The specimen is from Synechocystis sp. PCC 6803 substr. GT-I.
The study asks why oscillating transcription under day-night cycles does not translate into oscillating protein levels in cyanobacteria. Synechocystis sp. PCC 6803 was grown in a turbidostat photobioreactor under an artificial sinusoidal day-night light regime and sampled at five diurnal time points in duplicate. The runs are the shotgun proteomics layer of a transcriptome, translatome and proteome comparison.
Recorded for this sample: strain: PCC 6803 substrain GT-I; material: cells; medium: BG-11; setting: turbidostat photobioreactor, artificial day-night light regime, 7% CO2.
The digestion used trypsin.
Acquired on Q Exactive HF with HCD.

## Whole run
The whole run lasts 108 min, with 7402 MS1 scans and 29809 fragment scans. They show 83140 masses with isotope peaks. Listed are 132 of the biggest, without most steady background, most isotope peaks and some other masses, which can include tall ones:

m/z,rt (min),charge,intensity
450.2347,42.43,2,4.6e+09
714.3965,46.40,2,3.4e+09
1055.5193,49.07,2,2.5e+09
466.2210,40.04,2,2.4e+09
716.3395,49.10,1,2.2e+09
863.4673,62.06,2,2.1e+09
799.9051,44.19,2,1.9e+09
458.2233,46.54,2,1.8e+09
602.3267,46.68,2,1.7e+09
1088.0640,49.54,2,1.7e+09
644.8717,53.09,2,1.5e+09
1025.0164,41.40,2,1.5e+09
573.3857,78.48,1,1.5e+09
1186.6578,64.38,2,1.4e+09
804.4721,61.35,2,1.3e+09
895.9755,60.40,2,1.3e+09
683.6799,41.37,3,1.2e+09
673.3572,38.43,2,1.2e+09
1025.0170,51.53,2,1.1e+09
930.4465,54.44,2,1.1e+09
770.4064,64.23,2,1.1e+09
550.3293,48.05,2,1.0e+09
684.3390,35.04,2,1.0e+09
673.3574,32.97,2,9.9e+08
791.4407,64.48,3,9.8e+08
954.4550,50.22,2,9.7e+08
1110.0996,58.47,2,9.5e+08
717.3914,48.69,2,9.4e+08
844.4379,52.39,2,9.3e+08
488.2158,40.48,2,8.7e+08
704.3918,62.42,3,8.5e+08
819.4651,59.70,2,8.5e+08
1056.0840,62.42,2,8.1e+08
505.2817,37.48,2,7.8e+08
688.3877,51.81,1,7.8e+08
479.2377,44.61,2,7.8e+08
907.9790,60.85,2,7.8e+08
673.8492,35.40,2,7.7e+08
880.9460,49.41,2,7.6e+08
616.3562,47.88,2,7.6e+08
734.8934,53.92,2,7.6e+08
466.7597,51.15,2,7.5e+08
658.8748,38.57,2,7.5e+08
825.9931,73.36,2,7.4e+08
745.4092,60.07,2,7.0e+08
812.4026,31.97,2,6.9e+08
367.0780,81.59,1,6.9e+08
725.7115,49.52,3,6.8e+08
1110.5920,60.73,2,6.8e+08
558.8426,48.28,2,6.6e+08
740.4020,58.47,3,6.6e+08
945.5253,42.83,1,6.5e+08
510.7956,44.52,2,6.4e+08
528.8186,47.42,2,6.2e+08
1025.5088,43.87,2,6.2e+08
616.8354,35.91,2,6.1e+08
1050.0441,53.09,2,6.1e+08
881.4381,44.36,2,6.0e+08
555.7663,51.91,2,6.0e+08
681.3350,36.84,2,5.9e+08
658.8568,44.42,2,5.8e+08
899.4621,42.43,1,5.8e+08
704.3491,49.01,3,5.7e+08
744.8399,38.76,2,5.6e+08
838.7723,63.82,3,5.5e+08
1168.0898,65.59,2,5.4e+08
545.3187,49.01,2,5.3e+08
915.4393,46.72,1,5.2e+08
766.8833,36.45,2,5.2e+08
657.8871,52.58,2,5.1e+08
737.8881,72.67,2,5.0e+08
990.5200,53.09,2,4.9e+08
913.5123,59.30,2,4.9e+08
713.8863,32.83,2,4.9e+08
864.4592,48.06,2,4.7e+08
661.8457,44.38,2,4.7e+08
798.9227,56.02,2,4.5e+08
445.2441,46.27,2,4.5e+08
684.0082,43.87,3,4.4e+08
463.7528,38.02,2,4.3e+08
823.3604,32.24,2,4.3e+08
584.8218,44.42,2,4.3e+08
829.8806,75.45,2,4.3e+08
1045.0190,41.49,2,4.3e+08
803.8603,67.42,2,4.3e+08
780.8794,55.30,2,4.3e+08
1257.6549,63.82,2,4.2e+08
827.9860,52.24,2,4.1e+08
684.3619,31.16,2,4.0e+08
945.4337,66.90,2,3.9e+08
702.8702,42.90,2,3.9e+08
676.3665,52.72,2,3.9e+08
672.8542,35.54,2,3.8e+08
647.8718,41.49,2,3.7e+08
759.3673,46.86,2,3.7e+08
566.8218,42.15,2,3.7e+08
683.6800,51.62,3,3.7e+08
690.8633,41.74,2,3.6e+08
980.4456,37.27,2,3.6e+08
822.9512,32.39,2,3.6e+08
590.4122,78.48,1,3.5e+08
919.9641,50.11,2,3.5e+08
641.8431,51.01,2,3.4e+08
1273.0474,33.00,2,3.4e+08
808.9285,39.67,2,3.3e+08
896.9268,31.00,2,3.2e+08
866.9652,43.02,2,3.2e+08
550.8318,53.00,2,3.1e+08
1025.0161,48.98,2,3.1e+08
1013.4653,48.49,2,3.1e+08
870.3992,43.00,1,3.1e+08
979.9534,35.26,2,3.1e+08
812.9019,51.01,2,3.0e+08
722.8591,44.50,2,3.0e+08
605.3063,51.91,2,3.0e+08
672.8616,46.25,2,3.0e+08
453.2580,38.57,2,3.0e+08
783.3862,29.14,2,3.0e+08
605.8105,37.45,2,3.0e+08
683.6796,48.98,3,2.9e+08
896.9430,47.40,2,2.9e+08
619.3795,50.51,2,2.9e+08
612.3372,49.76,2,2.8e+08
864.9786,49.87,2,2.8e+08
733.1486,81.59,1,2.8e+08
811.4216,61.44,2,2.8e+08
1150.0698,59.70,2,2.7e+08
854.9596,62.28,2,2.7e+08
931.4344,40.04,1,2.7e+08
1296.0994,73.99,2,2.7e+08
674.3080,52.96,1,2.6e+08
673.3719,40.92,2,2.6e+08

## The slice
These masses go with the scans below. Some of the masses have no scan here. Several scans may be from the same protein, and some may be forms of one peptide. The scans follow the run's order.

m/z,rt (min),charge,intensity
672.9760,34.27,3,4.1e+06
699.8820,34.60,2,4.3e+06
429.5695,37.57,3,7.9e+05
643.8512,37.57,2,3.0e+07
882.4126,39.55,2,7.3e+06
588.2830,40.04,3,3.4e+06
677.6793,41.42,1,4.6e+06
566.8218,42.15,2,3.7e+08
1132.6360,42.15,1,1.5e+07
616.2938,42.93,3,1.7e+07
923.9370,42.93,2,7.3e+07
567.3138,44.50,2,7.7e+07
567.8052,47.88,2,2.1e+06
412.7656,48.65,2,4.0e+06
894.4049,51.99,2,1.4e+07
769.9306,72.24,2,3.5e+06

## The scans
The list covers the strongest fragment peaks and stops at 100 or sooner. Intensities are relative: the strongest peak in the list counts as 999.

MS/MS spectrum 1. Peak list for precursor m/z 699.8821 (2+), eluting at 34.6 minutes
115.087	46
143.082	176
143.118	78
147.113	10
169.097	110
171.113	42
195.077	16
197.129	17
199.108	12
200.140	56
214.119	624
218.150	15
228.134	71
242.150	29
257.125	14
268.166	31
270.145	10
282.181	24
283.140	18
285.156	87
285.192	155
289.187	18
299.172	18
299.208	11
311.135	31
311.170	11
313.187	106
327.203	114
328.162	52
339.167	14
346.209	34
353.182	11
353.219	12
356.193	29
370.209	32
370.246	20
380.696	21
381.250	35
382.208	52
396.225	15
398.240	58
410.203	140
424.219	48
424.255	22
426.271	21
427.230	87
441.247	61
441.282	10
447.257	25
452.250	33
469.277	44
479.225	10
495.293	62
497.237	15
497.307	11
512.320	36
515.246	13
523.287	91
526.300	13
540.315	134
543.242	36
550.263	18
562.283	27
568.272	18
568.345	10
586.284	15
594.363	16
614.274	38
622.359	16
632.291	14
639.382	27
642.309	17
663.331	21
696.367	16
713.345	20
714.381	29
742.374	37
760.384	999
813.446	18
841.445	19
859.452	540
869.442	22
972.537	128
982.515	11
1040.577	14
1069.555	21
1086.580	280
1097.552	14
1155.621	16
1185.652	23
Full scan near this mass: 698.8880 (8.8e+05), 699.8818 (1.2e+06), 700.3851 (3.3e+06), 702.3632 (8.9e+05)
Call: AAAVNIVPTS[+27.9949]TGAAK, probability 0.85; or anything else, probability 0.15
From: Glyceraldehyde-3-phosphate dehydrogenase 2 (gap2, P80505)
Fragment ions:
115.087 → a2
143.082 → b2
143.118 → internal AV-CO
147.113 → y1
171.113 → internal AV
197.129 → internal VP
199.108 → internal PT
200.140 → y2-H2O
214.119 → b3
218.150 → y2
228.134 → internal NI
242.150 → internal AAV
285.156 → internal AVN
285.192 → a4
289.187 → y3
313.187 → b4
327.203 → internal VNI
346.209 → y4
356.193 → internal AAVN
380.696 → y8^2
398.240 → internal AVNI
410.203 → b5-NH3
424.255 → internal NIVP
426.271 → internal VNIV
427.230 → b5
447.257 → y5
512.320 → a6
523.287 → b6-NH3
540.315 → b6
543.242 → internal PTS[+27.9949]TGA
562.283 → y6
622.359 → b7-NH3
639.382 → b7
663.331 → y7
742.374 → y8-H2O
760.384 → y8
841.445 → y9-H2O
859.452 → y9
972.537 → y10
1069.555 → y11-NH3
1086.580 → y11
1185.652 → y12

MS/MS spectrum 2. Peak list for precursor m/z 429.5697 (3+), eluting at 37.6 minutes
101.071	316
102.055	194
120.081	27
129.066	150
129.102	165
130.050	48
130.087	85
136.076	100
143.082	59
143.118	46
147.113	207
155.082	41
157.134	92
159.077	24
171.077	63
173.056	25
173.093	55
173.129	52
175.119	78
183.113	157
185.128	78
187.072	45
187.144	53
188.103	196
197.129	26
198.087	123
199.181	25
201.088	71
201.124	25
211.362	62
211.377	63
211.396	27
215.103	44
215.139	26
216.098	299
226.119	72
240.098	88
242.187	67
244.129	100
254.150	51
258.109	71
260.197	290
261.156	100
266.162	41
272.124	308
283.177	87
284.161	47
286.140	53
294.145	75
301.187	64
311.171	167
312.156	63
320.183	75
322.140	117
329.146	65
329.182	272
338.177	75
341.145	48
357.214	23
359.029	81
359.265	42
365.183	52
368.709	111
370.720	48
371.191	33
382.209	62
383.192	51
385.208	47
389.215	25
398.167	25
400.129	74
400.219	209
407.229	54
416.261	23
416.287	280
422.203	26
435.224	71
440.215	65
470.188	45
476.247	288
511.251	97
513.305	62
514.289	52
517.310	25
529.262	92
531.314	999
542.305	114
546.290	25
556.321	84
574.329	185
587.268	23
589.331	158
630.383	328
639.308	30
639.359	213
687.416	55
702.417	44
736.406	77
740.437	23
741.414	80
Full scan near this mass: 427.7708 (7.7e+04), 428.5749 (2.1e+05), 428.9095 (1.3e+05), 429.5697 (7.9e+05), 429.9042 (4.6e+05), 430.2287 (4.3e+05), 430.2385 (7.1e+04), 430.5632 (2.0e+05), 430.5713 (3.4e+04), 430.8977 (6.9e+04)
Call: NTIAEQVN[+0.9840]GVLK, probability 0.99
From: Glyceraldehyde-3-phosphate dehydrogenase 2 (gap2, P80505)
Fragment ions:
101.071 → imm(Q)
102.055 → imm(E)
129.102 → y1-H2O
130.087 → y1-NH3
147.113 → y1
157.134 → internal IA-CO
173.056 → internal N[+0.9840]G
173.093 → internal AE-CO
185.128 → internal IA
187.144 → internal TI-CO
188.103 → a2
197.129 → internal TI-H2O
198.087 → b2-H2O
201.088 → internal AE
215.103 → internal VN[+0.9840]
215.139 → internal TI
216.098 → b2
240.098 → internal EQ-H2O
242.187 → y2-H2O
258.109 → internal EQ
260.197 → y2
266.162 → y5^2
272.124 → internal VN[+0.9840]G
301.187 → a3
311.171 → b3-H2O
312.156 → b3-NH3
329.146 → internal AEQ
329.182 → b3
359.265 → y3
371.191 → internal VN[+0.9840]GV
382.209 → b4-H2O
383.192 → b4-NH3
385.208 → internal N[+0.9840]GVL
400.219 → b4
416.287 → y4
511.251 → b5-H2O
514.289 → y5-NH3
529.262 → b5
531.314 → y5
630.383 → y6
639.308 → b6-H2O
741.414 → y7-NH3

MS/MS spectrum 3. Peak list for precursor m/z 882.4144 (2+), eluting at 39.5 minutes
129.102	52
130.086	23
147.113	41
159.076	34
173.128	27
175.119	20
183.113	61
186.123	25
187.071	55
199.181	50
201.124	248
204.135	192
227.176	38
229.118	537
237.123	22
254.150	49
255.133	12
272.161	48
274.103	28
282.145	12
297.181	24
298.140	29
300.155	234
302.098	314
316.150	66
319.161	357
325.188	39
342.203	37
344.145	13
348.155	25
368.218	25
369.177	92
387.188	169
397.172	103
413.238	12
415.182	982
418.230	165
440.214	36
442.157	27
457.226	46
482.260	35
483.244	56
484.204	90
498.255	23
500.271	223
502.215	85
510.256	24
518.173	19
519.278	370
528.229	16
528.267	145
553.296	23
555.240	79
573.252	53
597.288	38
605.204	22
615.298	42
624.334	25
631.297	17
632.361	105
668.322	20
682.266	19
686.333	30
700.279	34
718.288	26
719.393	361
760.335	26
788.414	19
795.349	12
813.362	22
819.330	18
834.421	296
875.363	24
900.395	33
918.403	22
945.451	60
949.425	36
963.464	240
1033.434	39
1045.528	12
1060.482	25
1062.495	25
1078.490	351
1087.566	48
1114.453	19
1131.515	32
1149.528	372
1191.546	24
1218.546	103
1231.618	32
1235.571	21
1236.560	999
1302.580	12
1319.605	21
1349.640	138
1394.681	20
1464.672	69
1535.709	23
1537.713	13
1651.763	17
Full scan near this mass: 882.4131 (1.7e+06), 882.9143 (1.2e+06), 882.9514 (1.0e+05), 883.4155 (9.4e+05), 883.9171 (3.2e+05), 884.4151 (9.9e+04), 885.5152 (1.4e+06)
Call: LDADISADEN[+0.9840]SITVN[+0.9840]GK, probability 0.99
From: Glyceraldehyde-3-phosphate dehydrogenase 2 (gap2, P80505)
Fragment ions:
129.102 → y1-H2O
130.086 → y1-NH3
147.113 → y1
159.076 → internal SA
186.123 → y2-H2O
187.071 → internal DA
201.124 → a2
204.135 → y2
229.118 → b2
272.161 → a3
274.103 → internal SAD
282.145 → b3-H2O
298.140 → internal DIS-H2O
300.155 → b3
302.098 → internal DAD
316.150 → internal DIS
319.161 → y3
387.188 → a4
397.172 → b4-H2O
415.182 → b4
418.230 → y4
500.271 → a5
510.256 → b5-H2O
519.278 → y5
528.267 → b5
597.288 → b6-H2O
615.298 → b6
632.361 → y6
668.322 → b7-H2O
686.333 → b7
719.393 → y7
834.421 → y8
945.451 → y9-H2O
963.464 → y9
1060.482 → y10-H2O
1078.490 → y10
1114.453 → b11-H2O
1131.515 → y11-H2O
1149.528 → y11
1218.546 → y12-H2O
1236.560 → y12
1349.640 → y13
1464.672 → y14
1535.709 → y15

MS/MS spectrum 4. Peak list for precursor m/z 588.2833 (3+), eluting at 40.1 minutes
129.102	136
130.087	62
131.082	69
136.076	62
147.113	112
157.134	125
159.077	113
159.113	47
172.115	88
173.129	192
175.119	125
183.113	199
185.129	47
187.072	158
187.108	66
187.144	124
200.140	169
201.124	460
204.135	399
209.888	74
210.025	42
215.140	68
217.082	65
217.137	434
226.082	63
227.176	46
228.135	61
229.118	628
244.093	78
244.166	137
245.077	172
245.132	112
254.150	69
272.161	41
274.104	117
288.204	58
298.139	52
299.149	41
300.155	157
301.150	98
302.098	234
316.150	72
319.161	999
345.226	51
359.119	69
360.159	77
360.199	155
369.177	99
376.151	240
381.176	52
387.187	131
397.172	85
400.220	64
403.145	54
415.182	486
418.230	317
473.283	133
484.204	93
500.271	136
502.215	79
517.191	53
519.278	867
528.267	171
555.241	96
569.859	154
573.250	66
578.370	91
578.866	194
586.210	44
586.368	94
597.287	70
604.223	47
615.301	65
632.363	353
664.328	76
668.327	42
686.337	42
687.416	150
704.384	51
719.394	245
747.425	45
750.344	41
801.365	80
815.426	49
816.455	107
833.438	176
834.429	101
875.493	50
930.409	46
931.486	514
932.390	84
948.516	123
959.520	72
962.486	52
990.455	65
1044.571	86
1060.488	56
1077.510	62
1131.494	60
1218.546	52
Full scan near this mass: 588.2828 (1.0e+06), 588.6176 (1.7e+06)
Against scan 3, the neutral mass is about 0.99 Da lighter. The peaks in common include that scan's b7, y1, y2, y3, y4, y5, y6 and y7. Shifted by that mass: scan 3's y8 to 833.438, y9 to 962.486, y10 to 1077.510.
Call: LDADISADENSITVN[+0.9840]GK, probability 0.99
From: Glyceraldehyde-3-phosphate dehydrogenase 2 (gap2, P80505)
Fragment ions:
129.102 → y1-H2O
130.087 → y1-NH3
131.082 → internal SA-CO
147.113 → y1
159.077 → internal SA
187.072 → internal DA
187.108 → y2-NH3
187.144 → internal IT-CO
201.124 → a2
204.135 → y2
215.140 → internal IT
217.082 → internal DE-CO
226.082 → internal EN-H2O
229.118 → b2
244.093 → internal EN
245.077 → internal DE
272.161 → a3
274.104 → internal SAD
298.139 → internal DIS-H2O
300.155 → b3
301.150 → y3-H2O
302.098 → internal DAD
316.150 → internal DIS
319.161 → y3
359.119 → internal DEN
360.199 → y7^2
387.187 → a4
397.172 → b4-H2O
400.220 → y4-H2O
403.145 → internal SADE
415.182 → b4
418.230 → y4
500.271 → a5
519.278 → y5
528.267 → b5
597.287 → b6-H2O
615.301 → b6
632.363 → y6
668.327 → b7-H2O
686.337 → b7
719.394 → y7
801.365 → b8
815.426 → y8-H2O
833.438 → y8
930.409 → b9
962.486 → y9
1060.488 → y10-NH3
1077.510 → y10
1218.546 → y12-NH3

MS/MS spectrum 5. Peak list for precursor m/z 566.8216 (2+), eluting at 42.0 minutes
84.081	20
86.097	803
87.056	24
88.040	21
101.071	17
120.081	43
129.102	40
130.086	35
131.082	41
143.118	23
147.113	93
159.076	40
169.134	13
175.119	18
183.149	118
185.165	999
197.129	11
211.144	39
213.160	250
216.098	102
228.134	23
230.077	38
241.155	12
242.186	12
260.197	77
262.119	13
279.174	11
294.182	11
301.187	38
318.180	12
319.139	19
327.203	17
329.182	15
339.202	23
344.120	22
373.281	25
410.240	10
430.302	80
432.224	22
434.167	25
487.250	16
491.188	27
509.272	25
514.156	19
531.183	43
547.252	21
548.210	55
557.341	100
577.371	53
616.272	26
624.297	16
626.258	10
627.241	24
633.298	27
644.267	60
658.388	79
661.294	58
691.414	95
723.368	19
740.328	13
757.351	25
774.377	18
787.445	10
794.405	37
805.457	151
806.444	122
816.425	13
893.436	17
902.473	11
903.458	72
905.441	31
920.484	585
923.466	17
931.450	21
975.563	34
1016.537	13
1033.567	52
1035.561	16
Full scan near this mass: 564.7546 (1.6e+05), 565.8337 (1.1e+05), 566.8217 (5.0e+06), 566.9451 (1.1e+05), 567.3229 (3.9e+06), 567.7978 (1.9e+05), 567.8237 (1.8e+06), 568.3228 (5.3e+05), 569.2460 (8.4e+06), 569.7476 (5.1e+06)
Call: VINDNFGIIK, probability 0.99
From: Glyceraldehyde-3-phosphate dehydrogenase 2 (gap2, P80505)
Fragment ions:
84.081 → imm(K-NH3)
86.097 → imm(L/I)
87.056 → imm(N)
88.040 → imm(D)
120.081 → imm(F)
129.102 → y1-H2O
130.086 → y1-NH3
147.113 → y1
185.165 → a2
213.160 → b2
228.134 → internal IN
230.077 → internal ND
242.186 → y2-H2O
260.197 → y2
262.119 → internal NF
318.180 → internal FGI
319.139 → internal NFG
327.203 → b3
344.120 → internal NDN
373.281 → y3
430.302 → y4
432.224 → internal NFGI
434.167 → internal DNFG
491.188 → internal NDNF
577.371 → y5
691.414 → y6
806.444 → y7
902.473 → y8-H2O
903.458 → y8-NH3
920.484 → y8
1016.537 → y9-NH3
1033.567 → y9
Likely co-fragmented peptide: SAGLFTPSVVR (2+, m/z 567.32): b2 159.076, y1 175.119, b3 216.098, b4 329.182, y5 557.341, y6 658.388, y7 805.457, y9 975.563

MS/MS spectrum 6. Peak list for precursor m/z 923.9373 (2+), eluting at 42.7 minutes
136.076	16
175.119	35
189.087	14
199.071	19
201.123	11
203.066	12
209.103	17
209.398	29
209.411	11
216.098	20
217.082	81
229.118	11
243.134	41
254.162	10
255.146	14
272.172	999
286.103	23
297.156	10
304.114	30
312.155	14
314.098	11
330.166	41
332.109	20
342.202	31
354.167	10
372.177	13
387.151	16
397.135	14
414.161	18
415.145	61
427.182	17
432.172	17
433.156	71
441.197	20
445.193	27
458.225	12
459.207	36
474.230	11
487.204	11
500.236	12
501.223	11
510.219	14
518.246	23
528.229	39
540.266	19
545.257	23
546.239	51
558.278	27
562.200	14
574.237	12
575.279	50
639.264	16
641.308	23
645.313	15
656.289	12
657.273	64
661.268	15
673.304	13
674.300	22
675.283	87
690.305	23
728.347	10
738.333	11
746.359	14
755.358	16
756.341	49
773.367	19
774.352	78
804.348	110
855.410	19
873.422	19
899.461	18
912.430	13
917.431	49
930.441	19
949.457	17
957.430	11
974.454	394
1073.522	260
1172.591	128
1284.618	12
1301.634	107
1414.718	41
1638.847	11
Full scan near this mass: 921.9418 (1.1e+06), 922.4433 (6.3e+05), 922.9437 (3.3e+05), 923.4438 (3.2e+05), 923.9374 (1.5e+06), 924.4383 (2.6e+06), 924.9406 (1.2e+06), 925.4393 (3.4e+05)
Call: TDSQ[+0.9840]LEVVGINDTSDPR, probability 0.99
From: Glyceraldehyde-3-phosphate dehydrogenase 2 (gap2, P80505)
Fragment ions:
175.119 → y1
189.087 → a2
199.071 → b2-H2O
201.123 → internal EV-CO
203.066 → internal DS
217.082 → b2
229.118 → internal EV
243.134 → internal Q[+0.9840]L
254.162 → y2-H2O
255.146 → y2-NH3
272.172 → y2
286.103 → b3-H2O
304.114 → b3
312.155 → internal SQ[+0.9840]L-H2O
314.098 → internal DSQ[+0.9840]-H2O
330.166 → internal SQ[+0.9840]L
332.109 → internal DSQ[+0.9840]
342.202 → internal LEV
354.167 → internal Q[+0.9840]LE-H2O
372.177 → internal Q[+0.9840]LE
415.145 → b4-H2O
433.156 → b4
445.193 → internal DSQ[+0.9840]L
459.207 → internal SQ[+0.9840]LE
474.230 → y4
518.246 → a5
528.229 → b5-H2O
546.239 → b5
575.279 → y5
657.273 → b6-H2O
675.283 → b6
690.305 → y6
746.359 → a7
756.341 → b7-H2O
774.352 → b7
804.348 → y7
855.410 → b8-H2O
873.422 → b8
912.430 → b9-H2O
917.431 → y8
930.441 → b9
957.430 → y9-NH3
974.454 → y9
1073.522 → y10
1172.591 → y11
1284.618 → y12-NH3
1301.634 → y12
1414.718 → y13

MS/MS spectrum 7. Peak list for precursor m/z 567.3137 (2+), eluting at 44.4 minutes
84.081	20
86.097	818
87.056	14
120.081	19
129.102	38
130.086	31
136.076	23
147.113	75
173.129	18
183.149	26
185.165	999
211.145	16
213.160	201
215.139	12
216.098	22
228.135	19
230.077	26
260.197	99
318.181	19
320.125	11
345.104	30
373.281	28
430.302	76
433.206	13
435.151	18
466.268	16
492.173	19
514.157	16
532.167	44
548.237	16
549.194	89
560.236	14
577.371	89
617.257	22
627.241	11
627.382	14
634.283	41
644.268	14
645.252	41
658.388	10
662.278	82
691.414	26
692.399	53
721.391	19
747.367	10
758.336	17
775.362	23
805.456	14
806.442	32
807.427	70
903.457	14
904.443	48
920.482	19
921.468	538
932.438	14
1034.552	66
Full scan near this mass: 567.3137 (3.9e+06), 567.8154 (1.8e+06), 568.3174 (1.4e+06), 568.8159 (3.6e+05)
Against scan 5, this peptide measures about 0.98 Da heavier. The peaks in common include scan 5's b2, y1, y2, y3, y4 and y5. Shifted by that mass: scan 5's y6 to 692.399, y7 to 807.427, y8 to 921.468, y9 to 1034.552.
Call: VINDN[+0.9840]FGIIK, probability 0.90; or VIN[+0.9840]DNFGIIK, probability 0.05
These differ only in where the modification sits.
From: Glyceraldehyde-3-phosphate dehydrogenase 2 (gap2, P80505)
Fragment ions under the best match:
84.081 → imm(K-NH3)
86.097 → imm(L/I)
87.056 → imm(N)
120.081 → imm(F)
129.102 → y1-H2O
130.086 → y1-NH3
147.113 → y1
185.165 → a2
213.160 → b2
228.135 → internal IN
230.077 → internal ND
260.197 → y2
318.181 → internal FGI
320.125 → internal N[+0.9840]FG
345.104 → internal NDN[+0.9840]
373.281 → y3
430.302 → y4
433.206 → internal N[+0.9840]FGI
435.151 → internal DN[+0.9840]FG
492.173 → internal NDN[+0.9840]F
577.371 → y5
692.399 → y6
807.427 → y7
903.457 → y8-H2O
904.443 → y8-NH3
921.468 → y8
1034.552 → y9

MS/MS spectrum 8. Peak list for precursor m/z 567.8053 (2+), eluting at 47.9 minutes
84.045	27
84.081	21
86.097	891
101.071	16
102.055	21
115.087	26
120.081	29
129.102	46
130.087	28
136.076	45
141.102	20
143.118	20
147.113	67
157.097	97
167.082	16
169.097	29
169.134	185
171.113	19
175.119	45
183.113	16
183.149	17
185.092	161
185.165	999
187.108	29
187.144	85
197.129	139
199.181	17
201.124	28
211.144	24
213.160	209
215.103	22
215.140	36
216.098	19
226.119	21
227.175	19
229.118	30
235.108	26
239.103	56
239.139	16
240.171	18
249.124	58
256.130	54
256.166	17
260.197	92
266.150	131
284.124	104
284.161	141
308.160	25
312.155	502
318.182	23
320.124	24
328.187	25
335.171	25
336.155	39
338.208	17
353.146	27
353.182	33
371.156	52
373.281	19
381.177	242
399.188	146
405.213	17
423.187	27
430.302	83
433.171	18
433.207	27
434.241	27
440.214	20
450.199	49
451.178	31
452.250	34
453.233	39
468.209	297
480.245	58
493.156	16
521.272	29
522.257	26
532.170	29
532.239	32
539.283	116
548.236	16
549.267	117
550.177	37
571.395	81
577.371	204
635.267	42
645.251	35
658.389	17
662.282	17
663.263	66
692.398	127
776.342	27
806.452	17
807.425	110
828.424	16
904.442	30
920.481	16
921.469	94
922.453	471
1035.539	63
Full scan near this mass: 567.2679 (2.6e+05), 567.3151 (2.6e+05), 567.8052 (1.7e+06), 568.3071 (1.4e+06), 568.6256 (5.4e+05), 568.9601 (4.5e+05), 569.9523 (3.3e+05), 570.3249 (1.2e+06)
Against scan 7, this peptide measures about 0.98 Da heavier. Recurring here: that scan's b2, y1, y2, y3, y4, y5, y6 and y7. Shifted by that mass: that scan's y8 to 922.453, y9 to 1035.539.
Call: VIN[+0.9840]DN[+0.9840]FGIIK, probability 0.99
From: Glyceraldehyde-3-phosphate dehydrogenase 2 (gap2, P80505)
Fragment ions:
84.081 → imm(K-NH3)
86.097 → imm(L/I)
120.081 → imm(F)
129.102 → y1-H2O
130.087 → y1-NH3
143.118 → internal GI-CO
147.113 → y1
171.113 → internal GI
185.165 → a2
199.181 → internal II-CO
201.124 → internal IN[+0.9840]-CO
213.160 → b2
227.175 → internal II
229.118 → internal IN[+0.9840]
260.197 → y2
318.182 → internal FGI
320.124 → internal N[+0.9840]FG
328.187 → b3
373.281 → y3
430.302 → y4
433.207 → internal N[+0.9840]FGI
493.156 → internal N[+0.9840]DN[+0.9840]F
577.371 → y5
692.398 → y6
807.425 → y7
904.442 → y8-H2O
922.453 → y8
1035.539 → y9

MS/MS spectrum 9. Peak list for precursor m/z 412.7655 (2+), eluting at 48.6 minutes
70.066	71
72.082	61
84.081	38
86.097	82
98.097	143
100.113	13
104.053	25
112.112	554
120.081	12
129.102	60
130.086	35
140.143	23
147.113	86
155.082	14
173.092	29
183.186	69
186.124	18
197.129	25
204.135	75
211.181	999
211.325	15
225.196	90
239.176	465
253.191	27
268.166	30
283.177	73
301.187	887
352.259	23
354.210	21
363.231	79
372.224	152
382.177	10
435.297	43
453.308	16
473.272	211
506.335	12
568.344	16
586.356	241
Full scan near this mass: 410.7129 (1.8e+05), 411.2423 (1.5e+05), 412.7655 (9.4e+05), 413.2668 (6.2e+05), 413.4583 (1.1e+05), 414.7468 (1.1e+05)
Call: [+26.0157]-VLITAPGK, probability 0.85; or anything else, probability 0.15
From: Glyceraldehyde-3-phosphate dehydrogenase 2 (gap2, P80505)
Fragment ions:
70.066 → imm(P)
72.082 → imm(V)
84.081 → imm(K-NH3)
86.097 → imm(L/I)
98.097 → a1
129.102 → y1-H2O
130.086 → y1-NH3
147.113 → y1
155.082 → internal PG
173.092 → internal TA
186.124 → y2-H2O
204.135 → y2
211.181 → a2
239.176 → b2
283.177 → y3-H2O
301.187 → y3
352.259 → b3
372.224 → y4
435.297 → b4-H2O
453.308 → b4
473.272 → y5
506.335 → b5-H2O
568.344 → y6-H2O
586.356 → y6

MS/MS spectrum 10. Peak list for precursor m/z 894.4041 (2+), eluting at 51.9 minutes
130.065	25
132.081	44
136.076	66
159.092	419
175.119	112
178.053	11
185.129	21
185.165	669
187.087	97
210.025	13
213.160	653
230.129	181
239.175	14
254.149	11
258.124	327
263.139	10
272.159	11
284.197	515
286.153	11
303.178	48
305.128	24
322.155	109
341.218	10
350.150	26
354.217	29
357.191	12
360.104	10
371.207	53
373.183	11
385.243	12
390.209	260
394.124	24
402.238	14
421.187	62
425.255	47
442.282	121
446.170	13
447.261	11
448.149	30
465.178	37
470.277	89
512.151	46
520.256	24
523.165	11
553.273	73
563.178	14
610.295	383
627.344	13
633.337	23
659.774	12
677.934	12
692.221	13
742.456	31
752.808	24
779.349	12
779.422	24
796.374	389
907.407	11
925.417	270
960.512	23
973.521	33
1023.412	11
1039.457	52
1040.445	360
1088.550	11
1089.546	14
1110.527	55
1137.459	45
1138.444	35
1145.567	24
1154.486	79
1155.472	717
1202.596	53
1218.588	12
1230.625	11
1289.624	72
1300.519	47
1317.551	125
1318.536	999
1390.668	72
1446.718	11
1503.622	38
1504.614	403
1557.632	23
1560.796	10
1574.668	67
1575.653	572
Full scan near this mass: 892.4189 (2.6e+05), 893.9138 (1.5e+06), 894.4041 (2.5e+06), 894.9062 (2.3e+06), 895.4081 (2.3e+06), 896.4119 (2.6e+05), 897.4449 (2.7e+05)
Call: VIAWYDN[+0.9840]EWGYSQR, probability 0.99
From: Glyceraldehyde-3-phosphate dehydrogenase 2 (gap2, P80505)
Fragment ions:
136.076 → imm(Y)
159.092 → imm(W)
175.119 → y1
185.129 → internal IA
185.165 → a2
213.160 → b2
230.129 → internal AW-CO
258.124 → internal AW
284.197 → b3
286.153 → y2-NH3
303.178 → y2
322.155 → internal WY-CO
350.150 → internal WY
360.104 → internal DN[+0.9840]E
371.207 → internal IAW
373.183 → y3-NH3
390.209 → y3
394.124 → internal YDN[+0.9840]
421.187 → internal AWY
442.282 → a4
465.178 → internal WYD
470.277 → b4
523.165 → internal YDN[+0.9840]E
553.273 → y4
610.295 → y5
633.337 → b5
659.774 → y10^2
752.808 → y11^2
779.349 → y6-NH3
796.374 → y6
907.407 → y7-H2O
925.417 → y7
1023.412 → y8-NH3
1040.445 → y8
1137.459 → y9-H2O
1138.444 → y9-NH3
1155.472 → y9
1300.519 → y10-H2O
1318.536 → y10
1504.614 → y11
1557.632 → y12-H2O
1575.653 → y12

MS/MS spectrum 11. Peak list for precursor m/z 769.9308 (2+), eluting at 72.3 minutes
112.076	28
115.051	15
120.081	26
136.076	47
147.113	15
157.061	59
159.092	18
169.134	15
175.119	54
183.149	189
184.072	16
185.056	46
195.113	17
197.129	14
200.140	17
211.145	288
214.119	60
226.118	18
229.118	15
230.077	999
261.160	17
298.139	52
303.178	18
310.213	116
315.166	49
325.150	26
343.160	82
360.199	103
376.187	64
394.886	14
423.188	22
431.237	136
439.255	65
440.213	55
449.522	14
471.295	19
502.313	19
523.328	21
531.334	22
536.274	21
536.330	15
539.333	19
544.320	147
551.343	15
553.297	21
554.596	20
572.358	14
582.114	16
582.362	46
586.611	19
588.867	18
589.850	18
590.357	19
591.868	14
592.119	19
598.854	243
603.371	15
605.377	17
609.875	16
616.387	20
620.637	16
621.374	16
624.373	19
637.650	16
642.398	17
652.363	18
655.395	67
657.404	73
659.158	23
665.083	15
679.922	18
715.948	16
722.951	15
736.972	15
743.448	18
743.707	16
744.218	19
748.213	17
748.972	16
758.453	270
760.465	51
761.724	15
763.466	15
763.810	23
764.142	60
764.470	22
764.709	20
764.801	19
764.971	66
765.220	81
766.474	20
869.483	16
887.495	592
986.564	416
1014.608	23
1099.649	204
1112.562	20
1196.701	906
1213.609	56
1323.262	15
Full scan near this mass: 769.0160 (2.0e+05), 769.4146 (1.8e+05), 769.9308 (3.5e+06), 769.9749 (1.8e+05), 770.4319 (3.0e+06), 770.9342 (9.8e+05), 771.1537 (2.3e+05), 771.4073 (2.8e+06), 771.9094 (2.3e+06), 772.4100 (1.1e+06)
Call: NN[+0.9840]LPLVETLLAGGAR, probability 0.90; or N[+0.9840]NLPLVETLLAGGAR, probability 0.10
These differ only in where the modification sits.
From: Erythroid ankyrin (ank, P72763)
Fragment ions under the best match:
115.051 → internal GG
175.119 → y1
183.149 → internal LP-CO
211.145 → internal LP
229.118 → internal N[+0.9840]L
230.077 → b2
303.178 → y3
310.213 → internal PLV
315.166 → a3
325.150 → b3-H2O
343.160 → b3
360.199 → y4
423.188 → b4-NH3
431.237 → y5
439.255 → internal N[+0.9840]LPL
440.213 → b4
536.274 → b5-NH3
544.320 → y6
553.297 → b5
589.850 → y12-H2O^2
590.357 → y12-H2O^2 isotope
598.854 → y12^2
624.373 → a6
652.363 → b6
655.395 → y13^2
657.404 → y7
758.453 → y8
869.483 → y9-H2O
887.495 → y9
986.564 → y10
1099.649 → y11
1196.701 → y12

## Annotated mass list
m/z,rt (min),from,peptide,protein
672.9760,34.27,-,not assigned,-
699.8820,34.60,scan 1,AAAVNIVPTS[+27.9949]TGAAK,gap2
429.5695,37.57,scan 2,NTIAEQVN[+0.9840]GVLK,gap2
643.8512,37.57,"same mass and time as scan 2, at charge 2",NTIAEQVN[+0.9840]GVLK,gap2
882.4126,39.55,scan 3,LDADISADEN[+0.9840]SITVN[+0.9840]GK,gap2
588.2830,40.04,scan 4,LDADISADENSITVN[+0.9840]GK,gap2
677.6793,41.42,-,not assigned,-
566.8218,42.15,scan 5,VINDNFGIIK,gap2
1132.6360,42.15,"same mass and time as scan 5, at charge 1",VINDNFGIIK,gap2
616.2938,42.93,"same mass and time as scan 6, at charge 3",TDSQ[+0.9840]LEVVGINDTSDPR,gap2
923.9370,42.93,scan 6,TDSQ[+0.9840]LEVVGINDTSDPR,gap2
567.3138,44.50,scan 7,VINDN[+0.9840]FGIIK (site uncertain),gap2
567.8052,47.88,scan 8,VIN[+0.9840]DN[+0.9840]FGIIK,gap2
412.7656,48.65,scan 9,[+26.0157]-VLITAPGK,gap2
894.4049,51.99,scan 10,VIAWYDN[+0.9840]EWGYSQR,gap2
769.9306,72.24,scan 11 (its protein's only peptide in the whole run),NN[+0.9840]LPLVETLLAGGAR (site uncertain),ank (rests on one peptide)

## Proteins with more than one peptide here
- Scans 1, 2, 3, 4, 5, 6, 7, 8, 9 and 10: 7 peptides of Glyceraldehyde-3-phosphate dehydrogenase 2 (gap2, P80505). These scans cover residues 24-40, 55-71, 118-125, 165-174, 202-216, 253-264 and 311-324 of its 337 residues.